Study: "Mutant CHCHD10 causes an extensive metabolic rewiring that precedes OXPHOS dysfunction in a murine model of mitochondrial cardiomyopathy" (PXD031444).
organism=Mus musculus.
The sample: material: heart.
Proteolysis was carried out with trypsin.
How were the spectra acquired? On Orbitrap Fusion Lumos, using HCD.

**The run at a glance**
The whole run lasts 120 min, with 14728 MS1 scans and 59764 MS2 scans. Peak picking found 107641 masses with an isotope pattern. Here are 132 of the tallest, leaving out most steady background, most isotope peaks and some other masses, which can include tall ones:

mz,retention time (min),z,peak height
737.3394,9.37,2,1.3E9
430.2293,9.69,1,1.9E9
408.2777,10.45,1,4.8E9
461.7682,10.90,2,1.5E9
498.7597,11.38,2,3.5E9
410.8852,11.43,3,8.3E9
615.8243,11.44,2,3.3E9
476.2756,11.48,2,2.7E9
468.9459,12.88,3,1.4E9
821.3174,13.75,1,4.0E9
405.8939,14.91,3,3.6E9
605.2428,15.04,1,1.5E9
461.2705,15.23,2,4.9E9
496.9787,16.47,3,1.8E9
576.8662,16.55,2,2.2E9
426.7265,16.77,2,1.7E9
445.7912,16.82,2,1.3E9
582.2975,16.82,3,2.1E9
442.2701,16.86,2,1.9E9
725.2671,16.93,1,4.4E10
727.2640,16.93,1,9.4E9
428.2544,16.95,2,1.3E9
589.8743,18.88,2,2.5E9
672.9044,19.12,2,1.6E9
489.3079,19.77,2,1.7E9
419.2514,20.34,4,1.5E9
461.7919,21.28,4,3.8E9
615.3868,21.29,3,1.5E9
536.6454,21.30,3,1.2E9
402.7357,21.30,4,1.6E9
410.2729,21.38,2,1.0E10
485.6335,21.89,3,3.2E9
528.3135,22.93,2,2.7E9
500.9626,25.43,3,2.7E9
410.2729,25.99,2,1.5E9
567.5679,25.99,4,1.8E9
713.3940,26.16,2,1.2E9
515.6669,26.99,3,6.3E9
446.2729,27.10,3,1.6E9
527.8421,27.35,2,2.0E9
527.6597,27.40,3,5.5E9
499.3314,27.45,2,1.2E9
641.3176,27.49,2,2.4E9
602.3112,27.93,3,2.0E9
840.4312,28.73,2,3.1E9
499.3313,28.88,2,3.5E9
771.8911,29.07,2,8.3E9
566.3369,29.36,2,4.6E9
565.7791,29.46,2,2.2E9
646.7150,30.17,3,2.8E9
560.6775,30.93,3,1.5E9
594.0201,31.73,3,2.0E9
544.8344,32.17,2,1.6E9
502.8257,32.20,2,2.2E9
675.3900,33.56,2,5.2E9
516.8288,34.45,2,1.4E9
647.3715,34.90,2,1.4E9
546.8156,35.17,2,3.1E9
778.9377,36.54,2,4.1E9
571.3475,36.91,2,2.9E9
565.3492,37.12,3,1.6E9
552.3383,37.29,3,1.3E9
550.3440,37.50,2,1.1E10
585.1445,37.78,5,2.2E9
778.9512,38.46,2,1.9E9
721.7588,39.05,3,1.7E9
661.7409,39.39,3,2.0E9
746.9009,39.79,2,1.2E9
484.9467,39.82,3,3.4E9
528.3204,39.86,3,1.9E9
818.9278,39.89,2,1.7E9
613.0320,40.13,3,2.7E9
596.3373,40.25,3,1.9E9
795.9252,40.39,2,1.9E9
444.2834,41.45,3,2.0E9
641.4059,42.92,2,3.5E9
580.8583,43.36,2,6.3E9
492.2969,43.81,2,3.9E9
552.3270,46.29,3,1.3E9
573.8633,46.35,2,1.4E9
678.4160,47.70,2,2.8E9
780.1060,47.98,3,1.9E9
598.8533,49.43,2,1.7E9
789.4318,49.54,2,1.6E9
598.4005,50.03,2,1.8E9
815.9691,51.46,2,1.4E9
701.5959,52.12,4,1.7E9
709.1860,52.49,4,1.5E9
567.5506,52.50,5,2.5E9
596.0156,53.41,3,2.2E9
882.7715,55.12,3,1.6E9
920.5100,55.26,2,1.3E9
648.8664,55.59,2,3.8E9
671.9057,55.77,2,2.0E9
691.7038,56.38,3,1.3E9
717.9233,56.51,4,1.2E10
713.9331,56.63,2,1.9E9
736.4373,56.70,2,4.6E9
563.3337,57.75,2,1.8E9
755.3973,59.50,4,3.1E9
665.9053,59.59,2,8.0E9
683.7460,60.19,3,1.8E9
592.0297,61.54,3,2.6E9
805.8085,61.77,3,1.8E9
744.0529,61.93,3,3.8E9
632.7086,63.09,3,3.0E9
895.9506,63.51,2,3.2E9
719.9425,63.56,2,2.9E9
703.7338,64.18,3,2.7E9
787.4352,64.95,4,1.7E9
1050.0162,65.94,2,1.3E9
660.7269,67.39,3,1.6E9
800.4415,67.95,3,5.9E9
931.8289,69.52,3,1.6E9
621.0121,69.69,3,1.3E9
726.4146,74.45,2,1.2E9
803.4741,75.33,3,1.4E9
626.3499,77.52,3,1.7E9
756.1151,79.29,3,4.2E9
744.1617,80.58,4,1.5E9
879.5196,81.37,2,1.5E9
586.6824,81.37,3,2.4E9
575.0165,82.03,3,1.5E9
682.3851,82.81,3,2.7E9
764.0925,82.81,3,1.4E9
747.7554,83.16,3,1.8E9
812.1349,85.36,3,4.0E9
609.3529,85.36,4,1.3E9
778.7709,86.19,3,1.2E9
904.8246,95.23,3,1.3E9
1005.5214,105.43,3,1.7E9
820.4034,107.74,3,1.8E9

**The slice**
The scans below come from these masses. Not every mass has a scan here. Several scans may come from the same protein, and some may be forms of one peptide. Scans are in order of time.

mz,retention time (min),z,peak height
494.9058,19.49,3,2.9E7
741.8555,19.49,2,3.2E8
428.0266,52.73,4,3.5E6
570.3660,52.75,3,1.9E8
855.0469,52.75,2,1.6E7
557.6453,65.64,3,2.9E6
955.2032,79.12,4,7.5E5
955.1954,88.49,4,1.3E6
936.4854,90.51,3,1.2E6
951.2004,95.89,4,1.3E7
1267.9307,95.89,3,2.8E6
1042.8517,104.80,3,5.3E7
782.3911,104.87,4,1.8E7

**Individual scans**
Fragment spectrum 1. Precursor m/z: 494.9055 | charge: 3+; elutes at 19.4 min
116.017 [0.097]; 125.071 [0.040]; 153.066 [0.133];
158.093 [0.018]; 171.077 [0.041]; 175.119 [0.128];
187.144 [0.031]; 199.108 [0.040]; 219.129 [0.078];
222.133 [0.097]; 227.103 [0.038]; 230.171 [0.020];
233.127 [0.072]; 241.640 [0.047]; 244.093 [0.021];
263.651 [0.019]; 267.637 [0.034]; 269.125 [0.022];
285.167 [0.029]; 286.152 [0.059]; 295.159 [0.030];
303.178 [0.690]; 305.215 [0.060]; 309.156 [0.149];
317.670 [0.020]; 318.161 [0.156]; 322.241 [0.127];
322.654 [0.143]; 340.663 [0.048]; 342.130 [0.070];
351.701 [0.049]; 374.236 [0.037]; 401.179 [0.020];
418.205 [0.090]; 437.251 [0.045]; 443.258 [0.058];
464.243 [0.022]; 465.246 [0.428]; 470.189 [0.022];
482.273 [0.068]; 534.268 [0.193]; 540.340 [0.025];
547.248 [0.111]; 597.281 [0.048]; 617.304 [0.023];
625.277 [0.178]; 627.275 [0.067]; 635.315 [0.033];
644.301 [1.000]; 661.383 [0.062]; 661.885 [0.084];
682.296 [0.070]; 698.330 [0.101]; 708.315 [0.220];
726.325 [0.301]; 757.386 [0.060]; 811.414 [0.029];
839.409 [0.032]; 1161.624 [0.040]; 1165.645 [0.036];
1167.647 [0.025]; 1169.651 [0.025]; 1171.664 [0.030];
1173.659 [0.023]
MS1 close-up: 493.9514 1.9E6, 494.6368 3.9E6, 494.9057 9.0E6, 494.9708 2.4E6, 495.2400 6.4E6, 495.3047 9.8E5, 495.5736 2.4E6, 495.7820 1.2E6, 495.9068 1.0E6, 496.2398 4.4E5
Possible sequences:
1. [+304.2071]-C[+57.0215]C[+57.0215]TLPEDQR - 99%
From: Albumin (Alb, P07724)
Peak assignments: y1-17 158.093; y1 175.119; PE-28 internal 199.108; PE internal 227.103; DQ internal 244.093; y2-18 285.167; y2-17 286.152; y2 303.178; whole tag 305.215; y5(2+) 322.654; PED internal 342.130; y3-17 401.179; y3 418.205; a1 437.251; b1 465.246; PEDQ internal 470.189; y4 547.248; a2 597.281; b2 625.277; y5-17 627.275; y5 644.301; a3 698.330; b3-18 708.315; b3 726.325; y6 757.386; a4 811.414; b4 839.409

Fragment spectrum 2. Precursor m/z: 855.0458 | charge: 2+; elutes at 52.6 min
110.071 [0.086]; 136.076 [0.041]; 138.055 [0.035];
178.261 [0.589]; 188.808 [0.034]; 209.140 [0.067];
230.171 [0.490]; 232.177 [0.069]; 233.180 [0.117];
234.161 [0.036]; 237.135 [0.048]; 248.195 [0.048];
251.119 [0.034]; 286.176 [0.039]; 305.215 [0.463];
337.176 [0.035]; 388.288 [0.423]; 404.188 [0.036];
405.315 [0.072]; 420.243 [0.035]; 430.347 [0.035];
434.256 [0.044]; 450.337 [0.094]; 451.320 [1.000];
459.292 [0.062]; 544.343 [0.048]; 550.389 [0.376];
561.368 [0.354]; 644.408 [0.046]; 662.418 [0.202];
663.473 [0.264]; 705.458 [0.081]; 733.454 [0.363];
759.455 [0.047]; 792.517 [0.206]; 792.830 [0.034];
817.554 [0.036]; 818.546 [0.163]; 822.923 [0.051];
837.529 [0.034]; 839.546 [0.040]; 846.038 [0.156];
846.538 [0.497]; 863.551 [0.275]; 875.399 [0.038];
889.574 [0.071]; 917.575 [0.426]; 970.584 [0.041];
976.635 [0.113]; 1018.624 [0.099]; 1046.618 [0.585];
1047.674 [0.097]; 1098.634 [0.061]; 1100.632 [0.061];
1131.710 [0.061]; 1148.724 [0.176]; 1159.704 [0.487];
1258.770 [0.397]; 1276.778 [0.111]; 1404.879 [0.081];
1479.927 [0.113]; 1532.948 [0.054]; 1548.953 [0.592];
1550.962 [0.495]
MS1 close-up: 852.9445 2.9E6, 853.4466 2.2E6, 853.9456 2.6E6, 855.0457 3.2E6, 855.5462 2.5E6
Possible sequences:
1. K[+304.2071]QTALAELVK[+304.2071] - 98%
From: Albumin (Alb, P07724)
Peak assignments: TAL internal 286.176; whole tag 305.215; a1 405.315; y1 451.320; b6(2+) 459.292; b2-17 544.343; y2 550.389; b2 561.368; b3-18 644.408; b3 662.418; y3 663.473; a4 705.458; b4 733.454; y4 792.517; a5 818.546; precursor-18(2+) 846.038; b5 846.538; y5 863.551; a6 889.574; b6 917.575; y6 976.635; a7 1018.624; b7 1046.618; y7 1047.674; a8 1131.710; y8 1148.724; b8 1159.704; b9 1258.770; y9 1276.778

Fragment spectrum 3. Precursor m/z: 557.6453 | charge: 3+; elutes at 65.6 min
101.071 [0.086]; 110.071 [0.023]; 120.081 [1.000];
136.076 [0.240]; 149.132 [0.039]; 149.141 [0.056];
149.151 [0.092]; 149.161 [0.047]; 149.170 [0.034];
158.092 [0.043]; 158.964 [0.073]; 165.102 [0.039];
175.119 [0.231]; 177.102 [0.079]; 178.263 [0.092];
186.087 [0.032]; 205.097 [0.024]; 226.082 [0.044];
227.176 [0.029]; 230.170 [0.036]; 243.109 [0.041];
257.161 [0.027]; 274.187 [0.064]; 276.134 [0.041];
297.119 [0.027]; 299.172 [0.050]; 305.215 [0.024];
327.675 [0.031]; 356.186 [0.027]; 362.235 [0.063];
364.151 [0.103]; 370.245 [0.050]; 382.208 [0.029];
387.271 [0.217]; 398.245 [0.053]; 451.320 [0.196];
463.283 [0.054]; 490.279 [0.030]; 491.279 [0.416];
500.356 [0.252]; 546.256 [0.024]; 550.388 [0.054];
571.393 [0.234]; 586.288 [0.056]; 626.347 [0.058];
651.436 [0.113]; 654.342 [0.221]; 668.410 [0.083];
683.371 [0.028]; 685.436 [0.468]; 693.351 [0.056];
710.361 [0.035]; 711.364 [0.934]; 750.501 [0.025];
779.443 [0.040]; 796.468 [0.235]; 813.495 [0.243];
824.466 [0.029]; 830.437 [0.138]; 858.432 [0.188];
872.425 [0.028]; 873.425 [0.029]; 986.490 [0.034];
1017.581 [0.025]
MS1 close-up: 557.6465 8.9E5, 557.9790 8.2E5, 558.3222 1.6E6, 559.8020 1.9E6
Possible sequences:
1. [+304.2071]-GEYGFQNAILVR - 80%
2. [+304.2071]-GEYGFQNALIVR - 15%
From: Albumin (Alb, P07724)
Peak assignments for the leading candidate: Q immonium 101.071; F immonium 120.081; Y immonium 136.076; y1-17 158.092; y1 175.119; GF-28 internal 177.102; NA internal 186.087; GF internal 205.097; IL internal 227.176; QN internal 243.109; y2-17 257.161; y2 274.187; FQ internal 276.134; NAI internal 299.172; whole tag 305.215; b1 362.235; y3-17 370.245; y3 387.271; a2 463.283; b2 491.279; y4 500.356; y5 571.393; a3 626.347; b3 654.342; y6-17 668.410; a4 683.371; y6 685.436; b4-18 693.351; b4 711.364; y7-17 796.468; y7 813.495; a5 830.437; b5 858.432; b6 986.490; y9 1017.581

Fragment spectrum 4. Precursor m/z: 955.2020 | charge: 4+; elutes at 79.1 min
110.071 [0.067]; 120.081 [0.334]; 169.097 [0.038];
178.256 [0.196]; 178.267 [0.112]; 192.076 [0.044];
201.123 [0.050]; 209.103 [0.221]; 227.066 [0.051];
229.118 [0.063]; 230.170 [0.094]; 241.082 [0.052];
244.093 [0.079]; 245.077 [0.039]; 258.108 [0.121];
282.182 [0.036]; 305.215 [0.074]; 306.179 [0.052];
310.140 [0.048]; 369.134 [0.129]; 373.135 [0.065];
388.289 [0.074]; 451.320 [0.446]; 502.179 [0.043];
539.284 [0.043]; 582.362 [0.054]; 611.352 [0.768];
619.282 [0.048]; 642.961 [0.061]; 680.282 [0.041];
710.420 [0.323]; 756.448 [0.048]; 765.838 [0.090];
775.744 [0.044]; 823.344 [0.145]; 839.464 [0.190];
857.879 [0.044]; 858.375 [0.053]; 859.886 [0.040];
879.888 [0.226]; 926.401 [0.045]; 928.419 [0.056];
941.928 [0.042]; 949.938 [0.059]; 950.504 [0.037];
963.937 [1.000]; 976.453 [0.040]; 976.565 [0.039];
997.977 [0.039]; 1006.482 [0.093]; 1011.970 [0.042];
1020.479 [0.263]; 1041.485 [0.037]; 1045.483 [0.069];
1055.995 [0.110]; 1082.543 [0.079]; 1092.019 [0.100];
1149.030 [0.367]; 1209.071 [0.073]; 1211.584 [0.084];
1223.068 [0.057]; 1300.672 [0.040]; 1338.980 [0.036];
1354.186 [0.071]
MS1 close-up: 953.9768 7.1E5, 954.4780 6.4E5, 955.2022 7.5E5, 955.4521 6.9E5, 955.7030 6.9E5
Possible sequences:
1. AHC[+57.0215]LSEVEHDTM[+15.9949]PADLPAIAADFVEDQEVC[+57.0215]K[+304.2071] - 75%
2. AHC[+57.0215]LSEVEH[+15.9949]DTMPADLPAIAADFVEDQEVC[+57.0215]K[+304.2071] - 5%
3. something else - 20%
From: Albumin (Alb, P07724), if the peptide is right
Peak assignments for the leading candidate: H immonium 110.071; F immonium 120.081; b2 209.103; AAD internal 258.108; LPA internal 282.182; whole tag 305.215; y2(2+) 306.179; b3 369.134; EDQ internal 373.135; y1 451.320; EDQE internal 502.179; PAIAAD internal 539.284; y2 611.352; b6-18 680.282; y3 710.420; y4 839.464; b8 926.401; y6 1082.543; y7 1211.584

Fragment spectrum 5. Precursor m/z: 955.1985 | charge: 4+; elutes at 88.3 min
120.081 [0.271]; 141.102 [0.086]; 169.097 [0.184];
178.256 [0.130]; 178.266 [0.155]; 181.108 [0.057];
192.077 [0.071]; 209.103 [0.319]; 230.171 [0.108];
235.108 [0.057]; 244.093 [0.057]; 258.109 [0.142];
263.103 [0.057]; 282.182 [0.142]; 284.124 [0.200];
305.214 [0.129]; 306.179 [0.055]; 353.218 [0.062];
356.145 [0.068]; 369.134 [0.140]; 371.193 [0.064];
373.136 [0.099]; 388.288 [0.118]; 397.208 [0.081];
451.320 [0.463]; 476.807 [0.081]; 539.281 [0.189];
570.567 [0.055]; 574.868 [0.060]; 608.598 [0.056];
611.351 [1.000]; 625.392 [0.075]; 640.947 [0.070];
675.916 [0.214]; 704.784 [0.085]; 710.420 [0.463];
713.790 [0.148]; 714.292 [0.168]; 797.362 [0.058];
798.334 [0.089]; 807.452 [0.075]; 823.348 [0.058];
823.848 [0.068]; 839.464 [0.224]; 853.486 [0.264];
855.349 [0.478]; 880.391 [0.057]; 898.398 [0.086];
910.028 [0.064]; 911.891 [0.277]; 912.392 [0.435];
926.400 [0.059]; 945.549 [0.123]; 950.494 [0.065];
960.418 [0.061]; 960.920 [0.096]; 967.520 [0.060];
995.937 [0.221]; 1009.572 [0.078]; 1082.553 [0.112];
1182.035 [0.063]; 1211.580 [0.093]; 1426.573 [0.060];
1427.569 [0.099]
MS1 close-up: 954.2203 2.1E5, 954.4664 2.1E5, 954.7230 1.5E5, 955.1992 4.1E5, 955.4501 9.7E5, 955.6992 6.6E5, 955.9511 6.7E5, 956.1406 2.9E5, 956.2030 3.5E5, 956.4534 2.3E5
Possible sequences:
1. AHC[+57.0215]LSEVEHDTM[+15.9949]PADLPAIAADFVEDQEVC[+57.0215]K[+304.2071] - 80%
2. AHC[+57.0215]LSEVEH[+15.9949]DTMPADLPAIAADFVEDQEVC[+57.0215]K[+304.2071] - 15%
From: Albumin (Alb, P07724)
Peak assignments for the leading candidate: F immonium 120.081; PA-28 internal 141.102; PA internal 169.097; a2 181.108; b2 209.103; DF-28 internal 235.108; DQ internal 244.093; QE internal 258.109; DF internal 263.103; LPA internal 282.182; PAD internal 284.124; whole tag 305.214; y2(2+) 306.179; PAIA internal 353.218; b3 369.134; IAAD internal 371.193; EDQ internal 373.136; PADL internal 397.208; y1 451.320; PAIAAD internal 539.281; b15(3+) 570.567; y2 611.351; b12-18(2+) 704.784; y3 710.420; b12(2+) 713.790; b12(2+) M+1 714.292; b7 797.362; y4 839.464; b15(2+) 855.349; b16(2+) 911.891; b16(2+) M+1 912.392; b8 926.400; y5-17 950.494; b17(2+) 960.418; b17(2+) M+1 960.920; y5 967.520; b18(2+) 995.937; y6 1082.553; y7 1211.580; b12 1426.573; b12 M+1 1427.569

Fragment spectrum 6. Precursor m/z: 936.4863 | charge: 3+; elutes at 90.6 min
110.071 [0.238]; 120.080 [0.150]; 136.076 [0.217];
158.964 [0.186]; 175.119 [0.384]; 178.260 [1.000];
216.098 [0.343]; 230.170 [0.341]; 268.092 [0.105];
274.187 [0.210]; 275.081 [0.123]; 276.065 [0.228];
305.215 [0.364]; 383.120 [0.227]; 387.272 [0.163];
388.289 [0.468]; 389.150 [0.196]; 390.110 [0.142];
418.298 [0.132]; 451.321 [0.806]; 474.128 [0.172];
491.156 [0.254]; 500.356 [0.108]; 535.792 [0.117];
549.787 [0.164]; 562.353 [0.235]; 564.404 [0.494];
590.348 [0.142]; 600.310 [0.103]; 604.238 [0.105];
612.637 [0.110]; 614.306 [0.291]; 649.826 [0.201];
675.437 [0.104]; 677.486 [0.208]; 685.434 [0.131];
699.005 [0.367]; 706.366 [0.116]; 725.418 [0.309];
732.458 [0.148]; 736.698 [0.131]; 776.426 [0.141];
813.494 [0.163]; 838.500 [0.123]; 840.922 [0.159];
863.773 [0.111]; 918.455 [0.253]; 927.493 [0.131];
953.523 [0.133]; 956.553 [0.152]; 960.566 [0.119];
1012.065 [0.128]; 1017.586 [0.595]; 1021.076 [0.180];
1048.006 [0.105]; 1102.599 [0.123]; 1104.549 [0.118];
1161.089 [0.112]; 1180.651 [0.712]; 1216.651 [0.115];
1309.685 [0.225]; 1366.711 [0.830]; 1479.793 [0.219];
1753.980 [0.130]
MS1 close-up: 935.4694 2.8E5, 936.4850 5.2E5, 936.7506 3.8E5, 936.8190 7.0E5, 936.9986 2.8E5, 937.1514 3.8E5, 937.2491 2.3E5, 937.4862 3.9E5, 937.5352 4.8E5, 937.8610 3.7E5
Possible sequences:
1. TNC[+57.0215]DLYEK[+304.2071]LGEYGFQNAILVR - 99%
From: Albumin (Alb, P07724)
Peak assignments: F immonium 120.080; Y immonium 136.076; y1 175.119; b2 216.098; y2 274.187; whole tag 305.215; y3 387.272; C[+57.0215]DL internal 389.150; NC[+57.0215]D internal 390.110; b4-17 474.128; b4 491.156; y4 500.356; b5 604.238; EK[+304.2071]L internal 675.437; y6 685.434; YEK[+304.2071] internal 725.418; EK[+304.2071]LG internal 732.458; y7 813.494; LYEK[+304.2071] internal 838.500; y14(2+) 956.553; y8 960.566; y15-18(2+) 1012.065; y9 1017.586; y15(2+) 1021.076; y16(2+) 1102.599; y10 1180.651; y18(2+) 1216.651; y11 1309.685; y12 1366.711; y13 1479.793

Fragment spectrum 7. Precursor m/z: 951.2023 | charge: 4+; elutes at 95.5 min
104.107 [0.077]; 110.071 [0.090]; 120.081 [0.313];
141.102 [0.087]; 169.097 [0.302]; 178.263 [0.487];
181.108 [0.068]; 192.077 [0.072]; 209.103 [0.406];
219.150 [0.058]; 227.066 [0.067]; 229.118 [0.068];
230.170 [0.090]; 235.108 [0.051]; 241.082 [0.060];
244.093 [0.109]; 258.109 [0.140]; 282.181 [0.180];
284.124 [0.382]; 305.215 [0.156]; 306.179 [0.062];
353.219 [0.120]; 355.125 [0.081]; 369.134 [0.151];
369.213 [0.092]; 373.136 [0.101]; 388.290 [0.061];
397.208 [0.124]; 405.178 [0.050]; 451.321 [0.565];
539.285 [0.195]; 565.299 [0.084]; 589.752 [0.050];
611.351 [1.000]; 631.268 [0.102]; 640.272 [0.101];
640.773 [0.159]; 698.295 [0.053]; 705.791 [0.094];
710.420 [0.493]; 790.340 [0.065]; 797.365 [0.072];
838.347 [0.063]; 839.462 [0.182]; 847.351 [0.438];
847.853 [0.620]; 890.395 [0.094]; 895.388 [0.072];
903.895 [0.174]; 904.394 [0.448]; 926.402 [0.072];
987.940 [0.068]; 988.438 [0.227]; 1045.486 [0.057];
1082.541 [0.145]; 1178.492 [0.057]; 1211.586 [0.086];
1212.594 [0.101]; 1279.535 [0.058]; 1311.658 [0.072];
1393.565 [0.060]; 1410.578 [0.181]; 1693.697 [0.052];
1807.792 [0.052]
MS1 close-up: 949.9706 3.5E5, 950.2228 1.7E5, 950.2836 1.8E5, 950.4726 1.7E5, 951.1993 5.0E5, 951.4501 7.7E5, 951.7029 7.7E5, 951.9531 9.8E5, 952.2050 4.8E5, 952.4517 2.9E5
Possible sequences:
1. AHC[+57.0215]LSEVEHDTMPADLPAIAADFVEDQEVC[+57.0215]K[+304.2071] - 99%
From: Albumin (Alb, P07724)
Peak assignments: H immonium 110.071; F immonium 120.081; PA-28 internal 141.102; PA internal 169.097; a2 181.108; b2 209.103; EV internal 229.118; DQ internal 244.093; QE internal 258.109; LPA internal 282.181; PAD internal 284.124; whole tag 305.215; y2(2+) 306.179; PAIA internal 353.219; EDQ-18 internal 355.125; b3 369.134; EDQ internal 373.136; PADL internal 397.208; AADF internal 405.178; y1 451.321; PAIAAD internal 539.285; PADLPA internal 565.299; b10(2+) 589.752; y2 611.351; b11-18(2+) 631.268; b11(2+) 640.272; b11(2+) M+1 640.773; b6 698.295; b12(2+) 705.791; y3 710.420; b7 797.365; b15-18(2+) 838.347; y4 839.462; b15(2+) 847.351; b15(2+) M+1 847.853; b16(2+) 903.895; b8 926.402; b18(2+) 987.940; b27(3+) 988.438; y6 1082.541; b10 1178.492; y7 1211.586; y7 M+1 1212.594; b11 1279.535; b12 1410.578; b15 1693.697

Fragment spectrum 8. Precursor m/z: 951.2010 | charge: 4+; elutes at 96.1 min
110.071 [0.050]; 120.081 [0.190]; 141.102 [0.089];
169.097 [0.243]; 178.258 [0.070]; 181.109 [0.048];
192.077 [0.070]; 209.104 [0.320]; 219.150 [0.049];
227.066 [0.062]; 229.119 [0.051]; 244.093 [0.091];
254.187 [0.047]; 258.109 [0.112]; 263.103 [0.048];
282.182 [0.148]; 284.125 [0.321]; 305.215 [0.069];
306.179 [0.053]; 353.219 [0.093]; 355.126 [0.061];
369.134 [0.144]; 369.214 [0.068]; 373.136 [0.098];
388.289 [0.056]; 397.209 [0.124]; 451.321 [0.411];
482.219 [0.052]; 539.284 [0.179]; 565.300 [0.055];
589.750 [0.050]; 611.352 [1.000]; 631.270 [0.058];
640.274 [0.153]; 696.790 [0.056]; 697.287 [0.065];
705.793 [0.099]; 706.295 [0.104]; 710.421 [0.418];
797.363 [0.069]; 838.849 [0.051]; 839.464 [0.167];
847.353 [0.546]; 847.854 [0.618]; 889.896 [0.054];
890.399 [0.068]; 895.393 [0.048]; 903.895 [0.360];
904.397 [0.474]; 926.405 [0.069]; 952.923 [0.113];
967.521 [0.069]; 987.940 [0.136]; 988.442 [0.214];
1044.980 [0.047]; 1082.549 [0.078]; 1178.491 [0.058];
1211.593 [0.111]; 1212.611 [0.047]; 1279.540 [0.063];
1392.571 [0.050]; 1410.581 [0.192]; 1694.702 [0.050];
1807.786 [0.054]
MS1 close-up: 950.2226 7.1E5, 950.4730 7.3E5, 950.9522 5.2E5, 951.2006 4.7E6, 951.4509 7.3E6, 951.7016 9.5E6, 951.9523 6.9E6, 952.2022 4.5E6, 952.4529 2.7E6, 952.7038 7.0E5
The same precursor as scan 7. Shared peaks include scan 7's b27(3+), y1, y2, y2(2+), y3, y4, y6 and y7.
Possible sequences:
1. AHC[+57.0215]LSEVEHDTMPADLPAIAADFVEDQEVC[+57.0215]K[+304.2071] - 99%
From: Albumin (Alb, P07724)
Peak assignments: H immonium 110.071; F immonium 120.081; PA-28 internal 141.102; PA internal 169.097; a2 181.109; b2 209.104; EV internal 229.119; DQ internal 244.093; QE internal 258.109; DF internal 263.103; LPA internal 282.182; PAD internal 284.125; whole tag 305.215; y2(2+) 306.179; PAIA internal 353.219; EDQ-18 internal 355.126; b3 369.134; EDQ internal 373.136; PADL internal 397.209; y1 451.321; b4 482.219; PAIAAD internal 539.284; PADLPA internal 565.300; b10(2+) 589.750; y2 611.352; b11-18(2+) 631.270; b11(2+) 640.274; b12-18(2+) 696.790; b12-18(2+) M+1 697.287; b12(2+) 705.793; b12(2+) M+1 706.295; y3 710.421; b7 797.363; y4 839.464; b15(2+) 847.353; b15(2+) M+1 847.854; b16(2+) 903.895; b16(2+) M+1 904.397; b8 926.405; y5 967.521; b18(2+) 987.940; b27(3+) 988.442; y6 1082.549; b10 1178.491; y7 1211.593; b11 1279.540; b12-18 1392.571; b12 1410.581

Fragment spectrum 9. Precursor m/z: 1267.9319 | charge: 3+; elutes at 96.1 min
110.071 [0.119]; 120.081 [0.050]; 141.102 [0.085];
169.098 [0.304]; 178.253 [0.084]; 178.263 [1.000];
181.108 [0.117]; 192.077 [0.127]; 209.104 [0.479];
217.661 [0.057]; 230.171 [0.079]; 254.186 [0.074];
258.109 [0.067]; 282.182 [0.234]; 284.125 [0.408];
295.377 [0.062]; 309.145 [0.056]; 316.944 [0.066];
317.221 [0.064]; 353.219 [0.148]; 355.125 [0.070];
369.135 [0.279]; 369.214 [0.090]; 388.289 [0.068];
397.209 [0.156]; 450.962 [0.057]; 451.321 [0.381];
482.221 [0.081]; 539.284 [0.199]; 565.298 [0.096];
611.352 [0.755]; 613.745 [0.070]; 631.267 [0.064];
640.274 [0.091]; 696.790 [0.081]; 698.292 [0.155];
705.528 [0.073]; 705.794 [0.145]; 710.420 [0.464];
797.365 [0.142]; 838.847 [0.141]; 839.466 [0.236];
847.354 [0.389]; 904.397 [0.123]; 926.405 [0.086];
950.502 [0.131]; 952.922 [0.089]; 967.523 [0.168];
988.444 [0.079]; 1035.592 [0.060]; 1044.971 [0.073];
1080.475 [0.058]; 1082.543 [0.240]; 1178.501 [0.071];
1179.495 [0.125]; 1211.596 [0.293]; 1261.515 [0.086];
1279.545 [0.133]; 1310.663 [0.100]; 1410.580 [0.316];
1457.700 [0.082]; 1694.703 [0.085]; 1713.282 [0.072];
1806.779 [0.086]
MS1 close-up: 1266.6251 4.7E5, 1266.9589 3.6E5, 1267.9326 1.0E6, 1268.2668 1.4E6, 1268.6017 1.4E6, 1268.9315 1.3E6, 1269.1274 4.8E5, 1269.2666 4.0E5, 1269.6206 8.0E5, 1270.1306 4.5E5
Same neutral mass as scan 8, at another charge and at about the same time. Shared peaks include scan 8's b15(2+), y1, y2, y3, y4, y5, y6 and y7.
Possible sequences:
1. AHC[+57.0215]LSEVEHDTMPADLPAIAADFVEDQEVC[+57.0215]K[+304.2071] - 99%
From: Albumin (Alb, P07724)
Peak assignments: H immonium 110.071; F immonium 120.081; PA-28 internal 141.102; PA internal 169.098; a2 181.108; b2 209.104; QE internal 258.109; LPA internal 282.182; PAD internal 284.125; PAIA internal 353.219; b3 369.135; PADL internal 397.209; y1 451.321; b4 482.221; PAIAAD internal 539.284; PADLPA internal 565.298; y2 611.352; b11-18(2+) 631.267; b11(2+) 640.274; b12-18(2+) 696.790; b6 698.292; b12(2+) 705.794; y3 710.420; b7 797.365; y4 839.466; b15(2+) 847.354; b8 926.405; y5-17 950.502; y5 967.523; y6 1082.543; b10 1178.501; y7 1211.596; b11 1279.545; y8 1310.663; b12 1410.580; b16 1806.779

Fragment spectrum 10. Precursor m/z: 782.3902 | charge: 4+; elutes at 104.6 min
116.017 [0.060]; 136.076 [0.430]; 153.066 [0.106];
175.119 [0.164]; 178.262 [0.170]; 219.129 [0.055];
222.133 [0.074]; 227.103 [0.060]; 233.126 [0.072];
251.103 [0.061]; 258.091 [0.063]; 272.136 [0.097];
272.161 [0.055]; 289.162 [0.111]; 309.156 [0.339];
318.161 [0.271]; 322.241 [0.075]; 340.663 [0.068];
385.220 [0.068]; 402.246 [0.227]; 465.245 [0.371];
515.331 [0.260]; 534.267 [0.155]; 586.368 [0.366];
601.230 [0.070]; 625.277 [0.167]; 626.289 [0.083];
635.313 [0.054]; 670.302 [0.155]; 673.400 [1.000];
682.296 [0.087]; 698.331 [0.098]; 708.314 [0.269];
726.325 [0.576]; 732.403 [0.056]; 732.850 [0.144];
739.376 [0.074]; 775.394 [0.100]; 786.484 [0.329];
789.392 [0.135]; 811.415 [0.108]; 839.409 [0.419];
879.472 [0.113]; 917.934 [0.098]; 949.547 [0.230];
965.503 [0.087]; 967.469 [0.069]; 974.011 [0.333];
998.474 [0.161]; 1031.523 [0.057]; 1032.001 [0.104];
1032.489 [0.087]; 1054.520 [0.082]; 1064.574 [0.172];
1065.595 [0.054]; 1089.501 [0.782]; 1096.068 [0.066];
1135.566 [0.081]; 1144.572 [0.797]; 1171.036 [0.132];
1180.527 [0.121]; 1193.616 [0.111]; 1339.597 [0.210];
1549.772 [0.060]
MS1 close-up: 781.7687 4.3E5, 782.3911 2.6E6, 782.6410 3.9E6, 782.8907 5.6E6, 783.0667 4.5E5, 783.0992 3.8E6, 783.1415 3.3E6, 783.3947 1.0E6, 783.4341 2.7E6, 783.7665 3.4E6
Relative to scan 1, the neutral mass is about 1643.84 Da heavier. The peaks in common include scan 1's b1, b2, b3, b4 and y1. Moved by the same mass, divided by the ion's charge: that scan's y5(2+) to 1144.572 (y19(2+) here).
Possible sequences:
1. [+304.2071]-C[+57.0215]C[+57.0215]TLPEDQRLPC[+57.0215]VEDYLSAILNR - 99%
From: Albumin (Alb, P07724)
Peak assignments: Y immonium 136.076; y1 175.119; PE internal 227.103; PC[+57.0215] internal 258.091; y2-17 272.136; LSA internal 272.161; y2 289.162; y3-17 385.220; y3 402.246; b1 465.245; y4 515.331; y5 586.368; PC[+57.0215]VED internal 601.230; b2 625.277; PEDQR internal 626.289; y6 673.400; a3 698.331; b3-18 708.314; b3 726.325; b9(2+) 732.850; PEDQRL internal 739.376; y13(2+) 775.394; y7 786.484; b10(2+) 789.392; a4 811.415; b4 839.409; b12(2+) 917.934; y8 949.547; y16-17(2+) 965.503; b13(2+) 967.469; y16(2+) 974.011; y17(2+) 1031.523; y9 1064.574; b15(2+) 1089.501; y19-18(2+) 1135.566; y19(2+) 1144.572; b16(2+) 1171.036; b7 1180.527; y10 1193.616; y13 1549.772

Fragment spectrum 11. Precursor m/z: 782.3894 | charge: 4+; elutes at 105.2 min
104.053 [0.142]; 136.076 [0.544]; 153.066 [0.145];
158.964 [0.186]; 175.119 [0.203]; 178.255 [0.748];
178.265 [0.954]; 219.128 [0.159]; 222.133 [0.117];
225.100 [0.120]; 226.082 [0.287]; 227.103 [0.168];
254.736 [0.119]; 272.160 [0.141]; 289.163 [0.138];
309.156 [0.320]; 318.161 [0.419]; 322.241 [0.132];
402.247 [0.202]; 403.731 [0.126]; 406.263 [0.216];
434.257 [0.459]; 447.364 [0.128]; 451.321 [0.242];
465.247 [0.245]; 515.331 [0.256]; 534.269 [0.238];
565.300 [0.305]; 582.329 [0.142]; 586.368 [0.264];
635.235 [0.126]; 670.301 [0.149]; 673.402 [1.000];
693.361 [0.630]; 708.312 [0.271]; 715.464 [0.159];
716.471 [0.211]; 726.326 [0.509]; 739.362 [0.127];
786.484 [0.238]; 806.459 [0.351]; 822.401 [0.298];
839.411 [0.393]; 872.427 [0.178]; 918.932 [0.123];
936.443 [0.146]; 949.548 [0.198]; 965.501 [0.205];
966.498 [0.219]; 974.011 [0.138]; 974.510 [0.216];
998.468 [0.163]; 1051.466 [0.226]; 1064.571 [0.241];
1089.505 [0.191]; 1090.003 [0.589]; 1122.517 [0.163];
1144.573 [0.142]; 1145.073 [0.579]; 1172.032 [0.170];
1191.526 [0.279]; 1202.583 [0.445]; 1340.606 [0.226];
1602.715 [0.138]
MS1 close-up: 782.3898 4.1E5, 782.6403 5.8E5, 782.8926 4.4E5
The same precursor as scan 10. Recurring here: that scan's y4, y5, y6, y7, y8, y9, y16(2+) and y19(2+).
Possible sequences:
1. [+304.2071]-C[+57.0215]C[+57.0215]TLPEDQRLPC[+57.0215]VEDYLSAILNR - 99%
From: Albumin (Alb, P07724)
Peak assignments: Y immonium 136.076; y1 175.119; LSA internal 272.160; y2 289.163; y3 402.247; b1 465.247; y4 515.331; y5 586.368; y6 673.402; b3-18 708.312; b3 726.326; y7 786.484; b4 839.411; y8 949.548; y16-17(2+) 965.501; y16(2+) 974.011; y16(2+) M+1 974.510; y9 1064.571; b15(2+) 1089.505; y19(2+) 1144.573

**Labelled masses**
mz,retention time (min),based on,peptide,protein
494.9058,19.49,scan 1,[+304.2071]-C[+57.0215]C[+57.0215]TLPEDQR,Alb
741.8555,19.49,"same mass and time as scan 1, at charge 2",[+304.2071]-C[+57.0215]C[+57.0215]TLPEDQR,Alb
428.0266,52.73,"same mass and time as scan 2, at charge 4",K[+304.2071]QTALAELVK[+304.2071],Alb
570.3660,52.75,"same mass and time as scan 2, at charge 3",K[+304.2071]QTALAELVK[+304.2071],Alb
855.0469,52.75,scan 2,K[+304.2071]QTALAELVK[+304.2071],Alb
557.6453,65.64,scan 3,[+304.2071]-GEYGFQNAILVR (I or L uncertain),Alb
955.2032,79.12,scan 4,AHC[+57.0215]LSEVEHDTM[+15.9949]PADLPAIAADFVEDQEVC[+57.0215]K[+304.2071] (uncertain),"Alb, if the peptide is right"
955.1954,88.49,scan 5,AHC[+57.0215]LSEVEHDTM[+15.9949]PADLPAIAADFVEDQEVC[+57.0215]K[+304.2071] (site uncertain),Alb
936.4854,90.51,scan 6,TNC[+57.0215]DLYEK[+304.2071]LGEYGFQNAILVR,Alb
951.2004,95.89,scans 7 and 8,AHC[+57.0215]LSEVEHDTMPADLPAIAADFVEDQEVC[+57.0215]K[+304.2071],Alb
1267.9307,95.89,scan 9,AHC[+57.0215]LSEVEHDTMPADLPAIAADFVEDQEVC[+57.0215]K[+304.2071],Alb
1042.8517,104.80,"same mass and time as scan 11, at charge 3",[+304.2071]-C[+57.0215]C[+57.0215]TLPEDQRLPC[+57.0215]VEDYLSAILNR,Alb
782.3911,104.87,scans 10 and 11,[+304.2071]-C[+57.0215]C[+57.0215]TLPEDQRLPC[+57.0215]VEDYLSAILNR,Alb

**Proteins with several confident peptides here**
- Scans 1, 2, 3, 5, 6, 7, 8, 9, 10 and 11: 6 peptides of Albumin (Alb, P07724). These scans cover residues 311-341, 414-434, 461-483 and 549-558 of its 608 residues. Scan 4 may belong here too.